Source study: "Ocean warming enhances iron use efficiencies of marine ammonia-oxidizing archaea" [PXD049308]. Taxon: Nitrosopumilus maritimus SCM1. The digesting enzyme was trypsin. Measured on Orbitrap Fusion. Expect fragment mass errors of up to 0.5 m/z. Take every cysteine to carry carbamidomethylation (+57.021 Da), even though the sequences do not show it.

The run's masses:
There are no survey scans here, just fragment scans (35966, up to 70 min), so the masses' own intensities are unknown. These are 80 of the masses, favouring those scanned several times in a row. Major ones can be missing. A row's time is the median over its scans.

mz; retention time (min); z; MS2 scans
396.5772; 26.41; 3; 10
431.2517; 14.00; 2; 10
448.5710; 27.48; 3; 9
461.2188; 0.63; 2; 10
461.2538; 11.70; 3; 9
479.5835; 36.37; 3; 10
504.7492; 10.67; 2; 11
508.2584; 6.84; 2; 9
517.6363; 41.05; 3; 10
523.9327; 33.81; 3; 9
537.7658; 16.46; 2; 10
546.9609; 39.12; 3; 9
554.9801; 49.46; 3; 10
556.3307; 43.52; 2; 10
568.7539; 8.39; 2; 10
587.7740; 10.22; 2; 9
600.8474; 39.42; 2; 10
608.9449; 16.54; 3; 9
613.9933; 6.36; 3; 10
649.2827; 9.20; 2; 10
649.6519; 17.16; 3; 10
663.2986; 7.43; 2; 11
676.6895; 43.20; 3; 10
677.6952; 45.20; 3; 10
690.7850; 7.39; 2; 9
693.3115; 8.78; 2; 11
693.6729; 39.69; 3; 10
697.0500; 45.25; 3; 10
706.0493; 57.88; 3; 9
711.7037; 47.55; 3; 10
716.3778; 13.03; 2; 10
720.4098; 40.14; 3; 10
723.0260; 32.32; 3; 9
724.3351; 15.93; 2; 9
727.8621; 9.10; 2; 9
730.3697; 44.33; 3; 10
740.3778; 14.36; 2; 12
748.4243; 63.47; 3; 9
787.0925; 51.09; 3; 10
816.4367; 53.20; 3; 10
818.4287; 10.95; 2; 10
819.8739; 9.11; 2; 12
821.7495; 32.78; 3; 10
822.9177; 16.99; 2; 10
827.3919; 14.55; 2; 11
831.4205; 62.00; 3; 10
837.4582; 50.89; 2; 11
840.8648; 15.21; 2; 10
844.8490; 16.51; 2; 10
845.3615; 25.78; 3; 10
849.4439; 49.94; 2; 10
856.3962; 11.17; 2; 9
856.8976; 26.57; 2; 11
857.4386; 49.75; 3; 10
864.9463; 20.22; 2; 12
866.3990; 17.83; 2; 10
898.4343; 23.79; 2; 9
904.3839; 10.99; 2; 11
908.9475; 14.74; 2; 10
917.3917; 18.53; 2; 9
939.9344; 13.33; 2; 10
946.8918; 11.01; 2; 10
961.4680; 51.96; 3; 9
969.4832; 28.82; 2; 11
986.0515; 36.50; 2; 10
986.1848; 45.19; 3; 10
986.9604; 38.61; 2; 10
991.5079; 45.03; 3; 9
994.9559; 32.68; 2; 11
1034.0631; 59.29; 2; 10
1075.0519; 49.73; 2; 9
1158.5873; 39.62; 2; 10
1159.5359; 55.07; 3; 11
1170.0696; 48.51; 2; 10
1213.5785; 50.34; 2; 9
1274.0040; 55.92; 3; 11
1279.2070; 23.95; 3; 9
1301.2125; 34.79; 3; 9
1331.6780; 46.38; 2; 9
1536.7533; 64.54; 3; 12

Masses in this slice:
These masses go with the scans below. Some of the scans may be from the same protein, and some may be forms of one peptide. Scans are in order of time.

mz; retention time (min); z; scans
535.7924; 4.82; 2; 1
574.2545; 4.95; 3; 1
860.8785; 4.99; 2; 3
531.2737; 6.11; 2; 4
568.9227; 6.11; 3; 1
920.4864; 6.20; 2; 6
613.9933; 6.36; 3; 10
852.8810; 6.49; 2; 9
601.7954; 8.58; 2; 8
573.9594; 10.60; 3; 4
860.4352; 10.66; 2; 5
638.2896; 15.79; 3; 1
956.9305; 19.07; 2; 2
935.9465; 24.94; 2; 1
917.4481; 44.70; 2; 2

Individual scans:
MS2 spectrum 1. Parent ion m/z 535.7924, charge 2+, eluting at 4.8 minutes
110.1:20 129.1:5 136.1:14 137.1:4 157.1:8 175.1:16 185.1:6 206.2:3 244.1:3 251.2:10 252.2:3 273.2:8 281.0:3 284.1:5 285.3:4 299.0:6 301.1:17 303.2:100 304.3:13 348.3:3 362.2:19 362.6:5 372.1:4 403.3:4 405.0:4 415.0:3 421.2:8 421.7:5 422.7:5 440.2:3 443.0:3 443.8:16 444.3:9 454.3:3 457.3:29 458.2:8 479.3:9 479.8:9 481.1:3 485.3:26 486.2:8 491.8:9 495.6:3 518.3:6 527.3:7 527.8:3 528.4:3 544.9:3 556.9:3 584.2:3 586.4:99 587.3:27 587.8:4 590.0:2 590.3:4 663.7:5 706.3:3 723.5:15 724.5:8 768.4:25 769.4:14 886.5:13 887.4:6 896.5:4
Assignments: y1 (175.1) | y2 (303.2) | y5 (586.4) | y6 (723.5) | y6(2+) (362.2) | y7 (886.5) | y7(2+) (443.8) | y8(2+) (479.3) | b2 (185.1) | b3 (348.3) | b4 (485.3) | b7 (768.4) | b8 (896.5) | y6-NH3 (706.3) | a4 (457.3) | imm. H (110.1) | imm. Y (136.1) | b4 iso1 (486.2) | y5 iso1 (587.3) | y6 iso1 (724.5) | b7 iso1 (769.4) | y7 iso1 (887.4)
Interpretation: LAYHPADKR
How sure: 0.99
Source protein: Trans-sialidase (Nmar_0559, A9A242)

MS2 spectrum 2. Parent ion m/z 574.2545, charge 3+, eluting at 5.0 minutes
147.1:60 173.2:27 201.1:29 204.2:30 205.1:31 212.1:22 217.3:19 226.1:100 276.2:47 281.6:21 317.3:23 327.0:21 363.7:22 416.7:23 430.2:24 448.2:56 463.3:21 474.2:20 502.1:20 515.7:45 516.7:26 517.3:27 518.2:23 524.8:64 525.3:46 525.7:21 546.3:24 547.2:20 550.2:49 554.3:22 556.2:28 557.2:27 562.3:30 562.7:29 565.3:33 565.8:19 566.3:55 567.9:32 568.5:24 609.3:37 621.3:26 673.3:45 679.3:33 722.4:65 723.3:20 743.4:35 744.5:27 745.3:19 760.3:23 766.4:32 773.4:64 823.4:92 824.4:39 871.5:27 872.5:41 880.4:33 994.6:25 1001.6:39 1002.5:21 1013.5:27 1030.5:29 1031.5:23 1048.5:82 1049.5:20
Assignments: y1 (147.1) | y2 (204.2) | y5 (463.3) | y6 (550.2) | y7 (621.3) | y8 (722.4) | y9 (823.4) | y11 (1048.5) | y11(2+) (524.8) | b2 (205.1) | b5 (448.2) | y11-H2O (1030.5) | parent-H2O(3+) (568.5) | y8 iso1 (723.3) | y9 iso1 (824.4) | y11-H2O iso1 (1031.5) | y11 iso1 (1049.5)
Interpretation: GM(+15.99)GDAPQPQTTASSGDGK
How sure: 0.99
Source protein: Trans-sialidase (Nmar_0559, A9A242)

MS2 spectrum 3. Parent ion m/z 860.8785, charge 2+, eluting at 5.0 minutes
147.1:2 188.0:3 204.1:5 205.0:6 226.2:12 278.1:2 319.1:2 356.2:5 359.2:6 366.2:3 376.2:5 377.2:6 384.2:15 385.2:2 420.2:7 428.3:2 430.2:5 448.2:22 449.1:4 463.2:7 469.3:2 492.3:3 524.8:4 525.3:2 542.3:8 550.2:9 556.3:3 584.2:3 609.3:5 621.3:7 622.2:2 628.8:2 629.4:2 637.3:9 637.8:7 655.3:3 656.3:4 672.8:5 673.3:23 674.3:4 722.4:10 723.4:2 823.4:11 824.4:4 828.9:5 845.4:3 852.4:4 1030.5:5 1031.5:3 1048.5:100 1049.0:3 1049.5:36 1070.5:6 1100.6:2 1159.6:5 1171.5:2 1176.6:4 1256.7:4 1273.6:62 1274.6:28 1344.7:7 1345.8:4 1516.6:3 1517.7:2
Same neutral mass as scan 2, at another charge and at about the same time. Recurring here: scan 2's y2, y5, y6, y7, y8, y9, y11 and y11(2+).
Assignments: y1 (147.1) | y2 (204.1) | y3 (319.1) | y4 (376.2) | y5 (463.2) | y6 (550.2) | y7 (621.3) | y8 (722.4) | y9 (823.4) | y11 (1048.5) | y11(2+) (524.8) | y12 (1176.6) | y13 (1273.6) | y13(2+) (637.3) | y14 (1344.7) | y14(2+) (672.8) | y16 (1516.6) | b2 (205.0) | b4 (377.2) | b5 (448.2) | b7 (673.3) | b11 (1100.6) | b12 (1171.5) | y11-H2O (1030.5) | y12-NH3 (1159.6) | b5-H2O (430.2) | b7-H2O (655.3) | b7-NH3 (656.3) | a5 (420.2) | b5 iso1 (449.1) | y7 iso1 (622.2) | b7 iso1 (674.3) | y8 iso1 (723.4) | y9 iso1 (824.4) | y13 iso1 (1274.6) | y14 iso1 (1345.8)
Interpretation: GM(+15.99)GDAPQPQTTASSGDGK
How sure: 0.99
Source protein: Trans-sialidase (Nmar_0559, A9A242)

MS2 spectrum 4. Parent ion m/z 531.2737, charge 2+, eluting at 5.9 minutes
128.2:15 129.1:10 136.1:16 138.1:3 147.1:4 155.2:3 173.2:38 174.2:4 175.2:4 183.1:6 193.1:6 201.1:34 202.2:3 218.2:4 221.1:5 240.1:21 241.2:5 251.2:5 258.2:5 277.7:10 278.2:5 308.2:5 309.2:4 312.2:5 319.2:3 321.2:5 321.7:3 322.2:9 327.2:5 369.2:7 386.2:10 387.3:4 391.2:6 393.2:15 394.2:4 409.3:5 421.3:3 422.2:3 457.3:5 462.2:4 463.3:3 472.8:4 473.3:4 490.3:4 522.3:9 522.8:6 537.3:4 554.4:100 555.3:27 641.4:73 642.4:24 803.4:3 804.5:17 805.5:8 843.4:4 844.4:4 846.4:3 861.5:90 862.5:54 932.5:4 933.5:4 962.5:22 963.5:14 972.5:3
Assignments: y1 (175.2) | y3 (386.2) | y4 (457.3) | y5 (554.4) | y5(2+) (277.7) | y6 (641.4) | y6(2+) (321.2) | y7 (804.5) | y8 (861.5) | y9 (962.5) | b2 (201.1) | b3 (258.2) | b4 (421.3) | y3-NH3 (369.2) | y5-NH3 (537.3) | y8-H2O (843.4) | y8-NH3 (844.4) | b2-H2O (183.1) | b3-H2O (240.1) | b5-H2O (490.3) | a2 (173.2) | a4 (393.2) | parent-H2O(2+) (522.3) | imm. Y (136.1) | y5 iso1 (555.3) | y6 iso1 (642.4) | y7 iso1 (805.5) | y8 iso1 (862.5) | y9 iso1 (963.5)
Interpretation: VTGYSPAPNR
How sure: 0.99
Source protein: Trans-sialidase (Nmar_0559, A9A242)

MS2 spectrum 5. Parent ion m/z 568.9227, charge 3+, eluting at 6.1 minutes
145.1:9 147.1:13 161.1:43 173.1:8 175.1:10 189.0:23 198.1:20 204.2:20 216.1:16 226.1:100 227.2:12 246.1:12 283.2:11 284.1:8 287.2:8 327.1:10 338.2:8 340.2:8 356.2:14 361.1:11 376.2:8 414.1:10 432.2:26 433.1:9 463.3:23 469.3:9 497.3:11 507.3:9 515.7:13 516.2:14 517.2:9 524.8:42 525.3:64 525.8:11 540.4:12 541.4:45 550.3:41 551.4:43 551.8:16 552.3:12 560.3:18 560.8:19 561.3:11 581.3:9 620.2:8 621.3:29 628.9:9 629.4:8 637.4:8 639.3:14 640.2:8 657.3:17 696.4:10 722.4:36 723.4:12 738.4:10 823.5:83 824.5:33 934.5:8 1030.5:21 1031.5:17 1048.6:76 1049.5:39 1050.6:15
Against scan 2, this peptide measures about 16.00 Da lighter. Recurring here: that scan's y2, y5, y6, y7, y8, y9, y11 and y11(2+). Shifted by that mass: that scan's b2 to 189.0, b5 to 432.2.
Assignments: y1 (147.1) | y2 (204.2) | y4 (376.2) | y5 (463.3) | y6 (550.3) | y7 (621.3) | y8 (722.4) | y9 (823.5) | y11 (1048.6) | y11(2+) (524.8) | y13(2+) (637.4) | b2 (189.0) | b3 (246.1) | b4 (361.1) | b5 (432.2) | b7 (657.3) | y10-NH3 (934.5) | y11-H2O (1030.5) | b5-H2O (414.1) | b7-H2O (639.3) | a2 (161.1) | a7 (629.4) | b5 iso1 (433.1) | y8 iso1 (723.4) | y11-H2O iso1 (1031.5) | y11 iso1 (1049.5)
Interpretation: GMGDAPQPQTTASSGDGK
How sure: 0.99
Source protein: Trans-sialidase (Nmar_0559, A9A242)

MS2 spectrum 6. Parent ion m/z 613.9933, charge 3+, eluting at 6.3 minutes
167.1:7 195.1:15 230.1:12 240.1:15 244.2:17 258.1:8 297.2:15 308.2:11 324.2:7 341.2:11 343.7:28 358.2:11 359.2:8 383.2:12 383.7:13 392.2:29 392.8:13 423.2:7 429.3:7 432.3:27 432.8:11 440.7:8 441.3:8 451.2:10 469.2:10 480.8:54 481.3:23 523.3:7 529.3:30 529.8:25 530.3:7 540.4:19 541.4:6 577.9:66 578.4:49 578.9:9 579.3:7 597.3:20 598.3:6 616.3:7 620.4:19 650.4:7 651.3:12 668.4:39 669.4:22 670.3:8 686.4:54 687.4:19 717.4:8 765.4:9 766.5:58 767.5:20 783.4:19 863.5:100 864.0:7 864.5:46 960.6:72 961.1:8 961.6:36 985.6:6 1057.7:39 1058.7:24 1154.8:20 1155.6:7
Assignments: y2 (244.2) | y5 (540.4) | y6 (669.4) | y7 (766.5) | y7(2+) (383.7) | y8 (863.5) | y8(2+) (432.3) | y9 (960.6) | y9(2+) (480.8) | y10 (1057.7) | y11 (1154.8) | y11(2+) (577.9) | b2 (258.1) | b6 (686.4) | b6(2+) (343.7) | b7 (783.4) | b7(2+) (392.2) | b8(2+) (440.7) | y5-NH3 (523.3) | y8-H2O(2+) (423.2) | b2-H2O (240.1) | b3-H2O (341.2) | b4-H2O (469.2) | b5-H2O (597.3) | b7-H2O (765.4) | a2 (230.1) | b6-H2O or y13-H2O(2+) (668.4) | y5 iso1 (541.4) | y6 iso1 (670.3) | b6 iso1 (687.4) | y7 iso1 (767.5) | y10 iso1 (1058.7) | y11 iso1 (1155.6)
Interpretation: EQTQQAPPPPPEPAKPK
How sure: 0.99
Source protein: Trans-sialidase (Nmar_0559, A9A242)

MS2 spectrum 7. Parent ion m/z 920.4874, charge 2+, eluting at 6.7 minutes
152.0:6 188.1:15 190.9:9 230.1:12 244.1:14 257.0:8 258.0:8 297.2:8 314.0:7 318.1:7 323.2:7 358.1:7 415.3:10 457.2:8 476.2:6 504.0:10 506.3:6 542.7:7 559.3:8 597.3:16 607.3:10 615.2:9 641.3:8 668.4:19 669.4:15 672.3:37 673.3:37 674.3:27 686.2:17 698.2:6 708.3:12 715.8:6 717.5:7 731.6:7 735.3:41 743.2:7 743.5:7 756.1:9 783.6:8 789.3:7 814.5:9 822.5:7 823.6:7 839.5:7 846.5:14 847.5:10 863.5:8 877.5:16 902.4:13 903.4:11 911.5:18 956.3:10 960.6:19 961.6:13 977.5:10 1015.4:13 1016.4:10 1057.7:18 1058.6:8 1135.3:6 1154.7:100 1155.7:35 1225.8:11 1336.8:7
Same neutral mass as scan 6, at another charge and at about the same time. Recurring here: that scan's b2, b6, b7, y2, y8, y9, y10 and y11.
Assignments: y2 (244.1) | y8 (863.5) | y9 (960.6) | y10 (1057.7) | y11 (1154.7) | y12 (1225.8) | b2 (258.0) | b5 (615.2) | b6 (686.2) | b7 (783.6) | b9 (977.5) | y8-NH3 (846.5) | y13-NH3 (1336.8) | b5-H2O (597.3) | b6-H2O (668.4) | a2 (230.1) | parent-H2O(2+) (911.5) | y9 iso1 (961.6) | y10 iso1 (1058.6) | y11 iso1 (1155.7)
Interpretation: EQTQQAPPPPPEPAKPK
How sure: 0.99
Source protein: Trans-sialidase (Nmar_0559, A9A242)

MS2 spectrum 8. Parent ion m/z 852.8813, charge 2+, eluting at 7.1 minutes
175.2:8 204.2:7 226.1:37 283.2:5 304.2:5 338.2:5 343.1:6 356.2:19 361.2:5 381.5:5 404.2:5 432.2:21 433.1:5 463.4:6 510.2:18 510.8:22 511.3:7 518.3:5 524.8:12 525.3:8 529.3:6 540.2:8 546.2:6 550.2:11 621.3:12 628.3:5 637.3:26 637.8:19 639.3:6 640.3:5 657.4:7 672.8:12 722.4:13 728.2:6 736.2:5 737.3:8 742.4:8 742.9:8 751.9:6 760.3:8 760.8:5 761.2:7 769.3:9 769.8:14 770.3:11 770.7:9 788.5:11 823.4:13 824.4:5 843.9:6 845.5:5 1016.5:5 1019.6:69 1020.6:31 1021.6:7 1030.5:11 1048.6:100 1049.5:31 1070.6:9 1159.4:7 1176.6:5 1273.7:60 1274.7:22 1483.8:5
The same neutral mass as scan 5, in a different charge state. The peaks in common include scan 5's y5, y6, y7, y8, y9, y11, y11(2+) and y13(2+).
Assignments: y2 (204.2) | y5 (463.4) | y6 (550.2) | y7 (621.3) | y8 (722.4) | y9 (823.4) | y11 (1048.6) | y11(2+) (524.8) | y12 (1176.6) | y13 (1273.7) | y13(2+) (637.3) | y14(2+) (672.8) | b4 (361.2) | b5 (432.2) | b6 (529.3) | b7 (657.4) | y11-H2O (1030.5) | b4-H2O (343.1) | b7-H2O (639.3) | b8-NH3 (737.3) | b16-H2O (1483.8) | a5 (404.2) | parent-H2O(2+) (843.9) | b5 iso1 (433.1) | y11 iso1 (1049.5) | y13 iso1 (1274.7)
Interpretation: GMGDAPQPQTTASSGDGK
How sure: 0.99
Source protein: Trans-sialidase (Nmar_0559, A9A242)

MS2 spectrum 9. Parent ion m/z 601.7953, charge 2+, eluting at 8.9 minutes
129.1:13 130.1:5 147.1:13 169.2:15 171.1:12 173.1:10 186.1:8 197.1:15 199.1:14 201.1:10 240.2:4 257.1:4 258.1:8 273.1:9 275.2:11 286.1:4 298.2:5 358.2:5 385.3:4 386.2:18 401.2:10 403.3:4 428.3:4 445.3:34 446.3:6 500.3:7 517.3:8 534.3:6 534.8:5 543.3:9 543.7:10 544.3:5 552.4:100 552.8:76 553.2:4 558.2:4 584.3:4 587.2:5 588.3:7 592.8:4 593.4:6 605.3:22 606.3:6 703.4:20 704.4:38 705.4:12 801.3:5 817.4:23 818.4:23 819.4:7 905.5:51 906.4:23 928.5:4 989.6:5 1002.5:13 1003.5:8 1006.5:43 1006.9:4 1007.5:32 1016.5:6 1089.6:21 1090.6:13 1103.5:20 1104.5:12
Assignments: y1 (147.1) | y2 (275.2) | y3 (403.3) | y4 (517.3) | y5 (703.4) | y6 (818.4) | y7 (905.5) | y8 (1006.5) | y9 (1103.5) | y9(2+) (552.4) | b2 (197.1) | b3 (298.2) | b8 (928.5) | y1-H2O (129.1) | y2-H2O (257.1) | y2-NH3 (258.1) | y3-NH3 (386.2) | y6-NH3 (801.3) | y9-H2O(2+) (543.3) | a2 (169.2) | parent-H2O(2+) (592.8) | y6 iso1 (819.4) | y7 iso1 (906.4) | y9 iso1 (1104.5)
Interpretation: VPTSDWNQQK
How sure: 0.99
Source protein: Trans-sialidase (Nmar_0559, A9A242)

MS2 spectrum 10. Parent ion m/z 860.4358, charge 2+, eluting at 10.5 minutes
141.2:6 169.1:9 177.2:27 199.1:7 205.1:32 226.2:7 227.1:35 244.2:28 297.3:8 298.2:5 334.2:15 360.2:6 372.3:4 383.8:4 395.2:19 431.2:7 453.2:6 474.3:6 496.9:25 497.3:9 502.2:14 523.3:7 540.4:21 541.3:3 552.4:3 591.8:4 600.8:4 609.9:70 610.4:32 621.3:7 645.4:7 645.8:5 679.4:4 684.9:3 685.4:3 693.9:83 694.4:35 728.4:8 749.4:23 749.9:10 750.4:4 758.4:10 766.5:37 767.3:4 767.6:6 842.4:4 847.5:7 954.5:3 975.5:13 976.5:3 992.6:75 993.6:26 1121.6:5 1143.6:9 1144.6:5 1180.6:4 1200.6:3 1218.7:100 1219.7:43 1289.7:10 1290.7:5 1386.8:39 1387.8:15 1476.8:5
Assignments: y2 (244.2) | y3 (372.3) | y5 (540.4) | y7 (766.5) | y9 (992.6) | y9(2+) (496.9) | y10 (1121.6) | y11 (1218.7) | y11(2+) (609.9) | y12 (1289.7) | y12(2+) (645.4) | y13 (1386.8) | y13(2+) (693.9) | y14(2+) (758.4) | b2 (205.1) | b3 (334.2) | b4 (431.2) | b5 (502.2) | b7 (728.4) | b9 (954.5) | b11 (1180.6) | b14 (1476.8) | y2-H2O (226.2) | y5-NH3 (523.3) | y9-NH3 (975.5) | y10-H2O(2+) (552.4) | y11-H2O (1200.6) | y13-H2O(2+) (684.9) | a2 (177.2) | a5 (474.3) | y7-NH3 or y14-H2O(2+) (749.4) | y5 iso1 (541.3) | y7 iso1 (767.3) | y9-NH3 iso1 (976.5) | y9 iso1 (993.6) | y11 iso1 (1219.7) | y12 iso1 (1290.7) | y13 iso1 (1387.8)
Interpretation: GFEPAPEPEPEPAKPK
How sure: 0.99
Source protein: Trans-sialidase (Nmar_0559, A9A242)

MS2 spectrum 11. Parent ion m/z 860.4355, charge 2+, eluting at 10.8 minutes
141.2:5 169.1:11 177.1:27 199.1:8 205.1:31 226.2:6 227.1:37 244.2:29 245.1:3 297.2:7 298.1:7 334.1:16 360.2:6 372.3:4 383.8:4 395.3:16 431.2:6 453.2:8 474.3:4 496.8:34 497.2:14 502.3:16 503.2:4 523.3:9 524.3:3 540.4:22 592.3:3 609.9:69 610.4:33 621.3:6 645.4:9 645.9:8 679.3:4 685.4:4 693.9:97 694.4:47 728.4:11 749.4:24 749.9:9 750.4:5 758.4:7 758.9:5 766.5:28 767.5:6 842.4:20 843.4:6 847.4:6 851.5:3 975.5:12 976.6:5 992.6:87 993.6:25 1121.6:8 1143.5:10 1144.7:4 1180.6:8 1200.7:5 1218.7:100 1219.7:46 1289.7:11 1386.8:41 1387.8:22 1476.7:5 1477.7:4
Same precursor as scan 10 and at about the same time. Shared peaks include scan 10's y10, y11, y11(2+), y12, y12(2+), y13, y13(2+) and y14(2+).
Assignments: y2 (244.2) | y3 (372.3) | y5 (540.4) | y7 (766.5) | y9 (992.6) | y9(2+) (496.8) | y10 (1121.6) | y11 (1218.7) | y11(2+) (609.9) | y12 (1289.7) | y12(2+) (645.4) | y13 (1386.8) | y13(2+) (693.9) | y14(2+) (758.4) | b2 (205.1) | b3 (334.1) | b4 (431.2) | b5 (502.3) | b7 (728.4) | b11 (1180.6) | b14 (1476.7) | y2-H2O (226.2) | y5-NH3 (523.3) | y9-NH3 (975.5) | y11-H2O (1200.7) | a2 (177.1) | a5 (474.3) | y7-NH3 or y14-H2O(2+) (749.4) | parent-H2O(2+) (851.5) | b5 iso1 (503.2) | y5-NH3 iso1 (524.3) | y7 iso1 (767.5) | y9-NH3 iso1 (976.6) | y9 iso1 (993.6) | y11 iso1 (1219.7) | y13 iso1 (1387.8) | b14 iso1 (1477.7)
Interpretation: GFEPAPEPEPEPAKPK
How sure: 0.99
Source protein: Trans-sialidase (Nmar_0559, A9A242)

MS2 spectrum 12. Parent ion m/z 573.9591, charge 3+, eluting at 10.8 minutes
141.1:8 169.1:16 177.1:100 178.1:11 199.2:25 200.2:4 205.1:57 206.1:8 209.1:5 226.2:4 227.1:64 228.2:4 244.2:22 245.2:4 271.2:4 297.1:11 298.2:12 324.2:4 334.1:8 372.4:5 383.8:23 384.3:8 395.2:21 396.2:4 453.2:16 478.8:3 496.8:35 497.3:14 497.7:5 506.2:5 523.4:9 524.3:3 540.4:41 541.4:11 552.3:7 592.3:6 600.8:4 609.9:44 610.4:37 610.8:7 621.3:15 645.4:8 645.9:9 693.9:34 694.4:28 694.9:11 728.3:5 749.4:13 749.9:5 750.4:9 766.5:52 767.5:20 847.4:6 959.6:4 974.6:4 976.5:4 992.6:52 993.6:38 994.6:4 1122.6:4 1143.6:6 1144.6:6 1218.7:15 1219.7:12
Same neutral mass as scan 11, in a different charge state and at about the same time. Shared peaks include that scan's y5, y7, y9, y9(2+), y11, y11(2+), y12(2+) and y13(2+).
Assignments: y2 (244.2) | y3 (372.4) | y5 (540.4) | y7 (766.5) | y7(2+) (383.8) | y9 (992.6) | y9(2+) (496.8) | y11 (1218.7) | y11(2+) (609.9) | y12(2+) (645.4) | y13(2+) (693.9) | b2 (205.1) | b3 (334.1) | b7 (728.3) | y2-H2O (226.2) | y5-NH3 (523.4) | y9-H2O (974.6) | y10-H2O(2+) (552.3) | y11-H2O(2+) (600.8) | a2 (177.1) | y7-NH3 or y14-H2O(2+) (749.4) | y5-NH3 iso1 (524.3) | y5 iso1 (541.4) | y7 iso1 (767.5) | y9 iso1 (993.6) | y11 iso1 (1219.7)
Interpretation: GFEPAPEPEPEPAKPK
How sure: 0.99
Source protein: Trans-sialidase (Nmar_0559, A9A242)

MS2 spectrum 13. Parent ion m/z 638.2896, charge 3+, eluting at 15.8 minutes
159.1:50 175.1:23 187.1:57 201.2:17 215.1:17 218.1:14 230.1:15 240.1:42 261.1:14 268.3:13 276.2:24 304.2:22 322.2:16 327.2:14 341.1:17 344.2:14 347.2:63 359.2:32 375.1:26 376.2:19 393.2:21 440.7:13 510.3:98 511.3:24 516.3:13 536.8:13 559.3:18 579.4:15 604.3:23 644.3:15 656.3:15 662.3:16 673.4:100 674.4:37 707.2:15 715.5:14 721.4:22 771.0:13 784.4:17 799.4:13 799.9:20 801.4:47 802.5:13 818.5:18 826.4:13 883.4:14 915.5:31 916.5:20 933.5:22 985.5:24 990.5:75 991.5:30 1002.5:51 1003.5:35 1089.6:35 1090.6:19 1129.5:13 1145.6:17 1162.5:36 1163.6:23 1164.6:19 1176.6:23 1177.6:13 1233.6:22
Assignments: y1 (175.1) | y2 (276.2) | y3 (347.2) | y4 (510.3) | y5 (673.4) | y6 (801.4) | y7 (915.5) | y8 (1002.5) | y9 (1162.5) | y10 (1233.6) | b2 (159.1) | b4 (359.2) | b6 (579.4) | y5-NH3 (656.3) | y8-NH3 (985.5) | b3-H2O (240.1) | b7-H2O (662.3) | a3 (230.1) | b4-H2O or b7(2+) (341.1) | y4 iso1 (511.3) | y5 iso1 (674.4) | y6 iso1 (802.5) | y7 iso1 (916.5) | y8 iso1 (1003.5) | y9 iso1 (1163.6)
Interpretation: ASVTGYTACSNQYYATR
How sure: 0.99
Source protein: Trans-sialidase (Nmar_0559, A9A242)

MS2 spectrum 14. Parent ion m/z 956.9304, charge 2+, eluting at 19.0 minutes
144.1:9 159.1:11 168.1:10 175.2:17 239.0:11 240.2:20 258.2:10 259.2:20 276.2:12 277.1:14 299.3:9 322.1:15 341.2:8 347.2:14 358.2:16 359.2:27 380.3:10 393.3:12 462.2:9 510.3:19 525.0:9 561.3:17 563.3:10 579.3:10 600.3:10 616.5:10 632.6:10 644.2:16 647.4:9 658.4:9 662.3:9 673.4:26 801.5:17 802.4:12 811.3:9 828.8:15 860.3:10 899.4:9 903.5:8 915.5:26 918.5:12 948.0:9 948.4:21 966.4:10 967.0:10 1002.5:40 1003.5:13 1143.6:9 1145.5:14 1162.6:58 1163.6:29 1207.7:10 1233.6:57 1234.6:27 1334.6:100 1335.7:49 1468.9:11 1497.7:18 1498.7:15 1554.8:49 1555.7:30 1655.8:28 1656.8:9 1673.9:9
The same neutral mass as scan 13, in a different charge state, but 3 min later. The peaks in common include that scan's y3, y4, y5, y6, y7, y8, y9 and y10.
Assignments: y1 (175.2) | y2 (276.2) | y3 (347.2) | y4 (510.3) | y5 (673.4) | y6 (801.5) | y7 (915.5) | y8 (1002.5) | y9 (1162.6) | y10 (1233.6) | y11 (1334.6) | y12 (1497.7) | y13 (1554.8) | y14 (1655.8) | b2 (159.1) | b3 (258.2) | b4 (359.2) | b6 (579.3) | y2-NH3 (259.2) | y9-NH3 (1145.5) | b3-H2O (240.2) | b4-H2O (341.2) | b6-H2O (561.3) | b7-H2O (662.3) | parent-H2O(2+) (948.0) | y8 iso1 (1003.5) | y9 iso1 (1163.6) | y10 iso1 (1234.6) | y11 iso1 (1335.7) | y12 iso1 (1498.7) | y13 iso1 (1555.7) | y14 iso1 (1656.8)
Interpretation: ASVTGYTACSNQYYATR
How sure: 0.99
Source protein: Trans-sialidase (Nmar_0559, A9A242)

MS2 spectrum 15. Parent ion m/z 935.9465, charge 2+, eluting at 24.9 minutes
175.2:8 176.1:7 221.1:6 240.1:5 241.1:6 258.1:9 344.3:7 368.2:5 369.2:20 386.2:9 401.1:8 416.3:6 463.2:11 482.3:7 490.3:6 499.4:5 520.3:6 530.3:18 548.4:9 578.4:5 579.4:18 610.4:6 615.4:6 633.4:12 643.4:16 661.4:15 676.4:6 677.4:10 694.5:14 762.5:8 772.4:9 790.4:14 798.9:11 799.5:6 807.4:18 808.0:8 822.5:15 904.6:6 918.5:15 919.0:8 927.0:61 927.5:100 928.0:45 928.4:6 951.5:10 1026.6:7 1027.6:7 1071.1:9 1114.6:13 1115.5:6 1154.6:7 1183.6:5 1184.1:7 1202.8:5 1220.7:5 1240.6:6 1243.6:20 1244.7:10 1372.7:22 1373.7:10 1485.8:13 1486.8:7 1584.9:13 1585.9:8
Assignments: y1 (175.2) | y3 (416.3) | y4 (579.4) | y5 (694.5) | y6 (822.5) | y7 (951.5) | y8 (1114.6) | y9 (1243.6) | y10 (1372.7) | y11 (1485.8) | y12(2+) (807.4) | b2 (258.1) | b3 (386.2) | b4 (499.4) | y5-H2O (676.4) | y5-NH3 (677.4) | b2-H2O (240.1) | b2-NH3 (241.1) | b3-H2O (368.2) | b3-NH3 (369.2) | b4-NH3 (482.3) | b5-H2O (610.4) | parent-H2O(2+) (927.0) | y8 iso1 (1115.5) | y9 iso1 (1244.7) | y10 iso1 (1373.7) | y11 iso1 (1486.8)
Interpretation: QEQLEEYEKDYLQR
How sure: 0.99
Source protein: Trans-sialidase (Nmar_0559, A9A242)

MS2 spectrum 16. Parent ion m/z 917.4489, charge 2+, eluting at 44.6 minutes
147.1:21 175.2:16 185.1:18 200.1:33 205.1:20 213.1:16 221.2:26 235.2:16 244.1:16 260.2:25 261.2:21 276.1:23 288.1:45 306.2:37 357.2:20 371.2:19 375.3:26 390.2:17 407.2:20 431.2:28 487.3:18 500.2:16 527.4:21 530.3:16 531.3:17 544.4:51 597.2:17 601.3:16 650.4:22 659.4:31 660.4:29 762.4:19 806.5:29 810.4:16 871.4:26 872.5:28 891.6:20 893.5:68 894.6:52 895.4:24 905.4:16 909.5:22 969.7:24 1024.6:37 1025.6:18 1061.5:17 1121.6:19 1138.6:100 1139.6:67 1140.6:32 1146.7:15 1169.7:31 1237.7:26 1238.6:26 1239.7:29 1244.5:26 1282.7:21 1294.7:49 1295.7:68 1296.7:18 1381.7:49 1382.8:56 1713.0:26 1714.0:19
Assignments: y1 (147.1) | y2 (260.2) | y4 (487.3) | y5 (544.4) | y6 (659.4) | y7 (806.5) | y8 (893.5) | y9 (1024.6) | y10 (1138.6) | y11 (1237.7) | y12 (1294.7) | y13 (1381.7) | b2 (205.1) | b3 (306.2) | b6 (597.2) | b8 (810.4) | y3-NH3 (371.2) | y5-NH3 (527.4) | y10-NH3 (1121.6) | b3-H2O (288.1) | y9 iso1 (1025.6) | y10 iso1 (1139.6)
Interpretation: FGTFSGVNMSFDGVQIK
How sure: 0.99
Source protein: Trans-sialidase (Nmar_0559, A9A242)

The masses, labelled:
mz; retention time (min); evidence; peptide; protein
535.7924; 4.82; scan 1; LAYHPADKR; Trans-sialidase (A9A242)
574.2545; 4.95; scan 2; GM(+15.99)GDAPQPQTTASSGDGK; Trans-sialidase (A9A242)
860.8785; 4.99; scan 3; GM(+15.99)GDAPQPQTTASSGDGK; Trans-sialidase (A9A242)
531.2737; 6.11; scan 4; VTGYSPAPNR; Trans-sialidase (A9A242)
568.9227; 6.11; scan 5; GMGDAPQPQTTASSGDGK; Trans-sialidase (A9A242)
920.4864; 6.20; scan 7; EQTQQAPPPPPEPAKPK; Trans-sialidase (A9A242)
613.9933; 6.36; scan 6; EQTQQAPPPPPEPAKPK; Trans-sialidase (A9A242)
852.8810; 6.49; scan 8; GMGDAPQPQTTASSGDGK; Trans-sialidase (A9A242)
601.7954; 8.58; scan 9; VPTSDWNQQK; Trans-sialidase (A9A242)
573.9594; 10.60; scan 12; GFEPAPEPEPEPAKPK; Trans-sialidase (A9A242)
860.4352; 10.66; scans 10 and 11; GFEPAPEPEPEPAKPK; Trans-sialidase (A9A242)
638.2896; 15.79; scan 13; ASVTGYTACSNQYYATR; Trans-sialidase (A9A242)
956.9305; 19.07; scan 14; ASVTGYTACSNQYYATR; Trans-sialidase (A9A242)
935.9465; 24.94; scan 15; QEQLEEYEKDYLQR; Trans-sialidase (A9A242)
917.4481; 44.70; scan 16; FGTFSGVNMSFDGVQIK; Trans-sialidase (A9A242)

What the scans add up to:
- Scans 1, 2, 3, 4, 5, 6, 7, 8, 9, 10, 11, 12, 13, 14, 15 and 16: 9 peptides of Trans-sialidase (Nmar_0559, A9A242). These scans cover residues 144-153, 165-191, 194-236, 242-259, 262-275 and 309-324 of its 331 residues.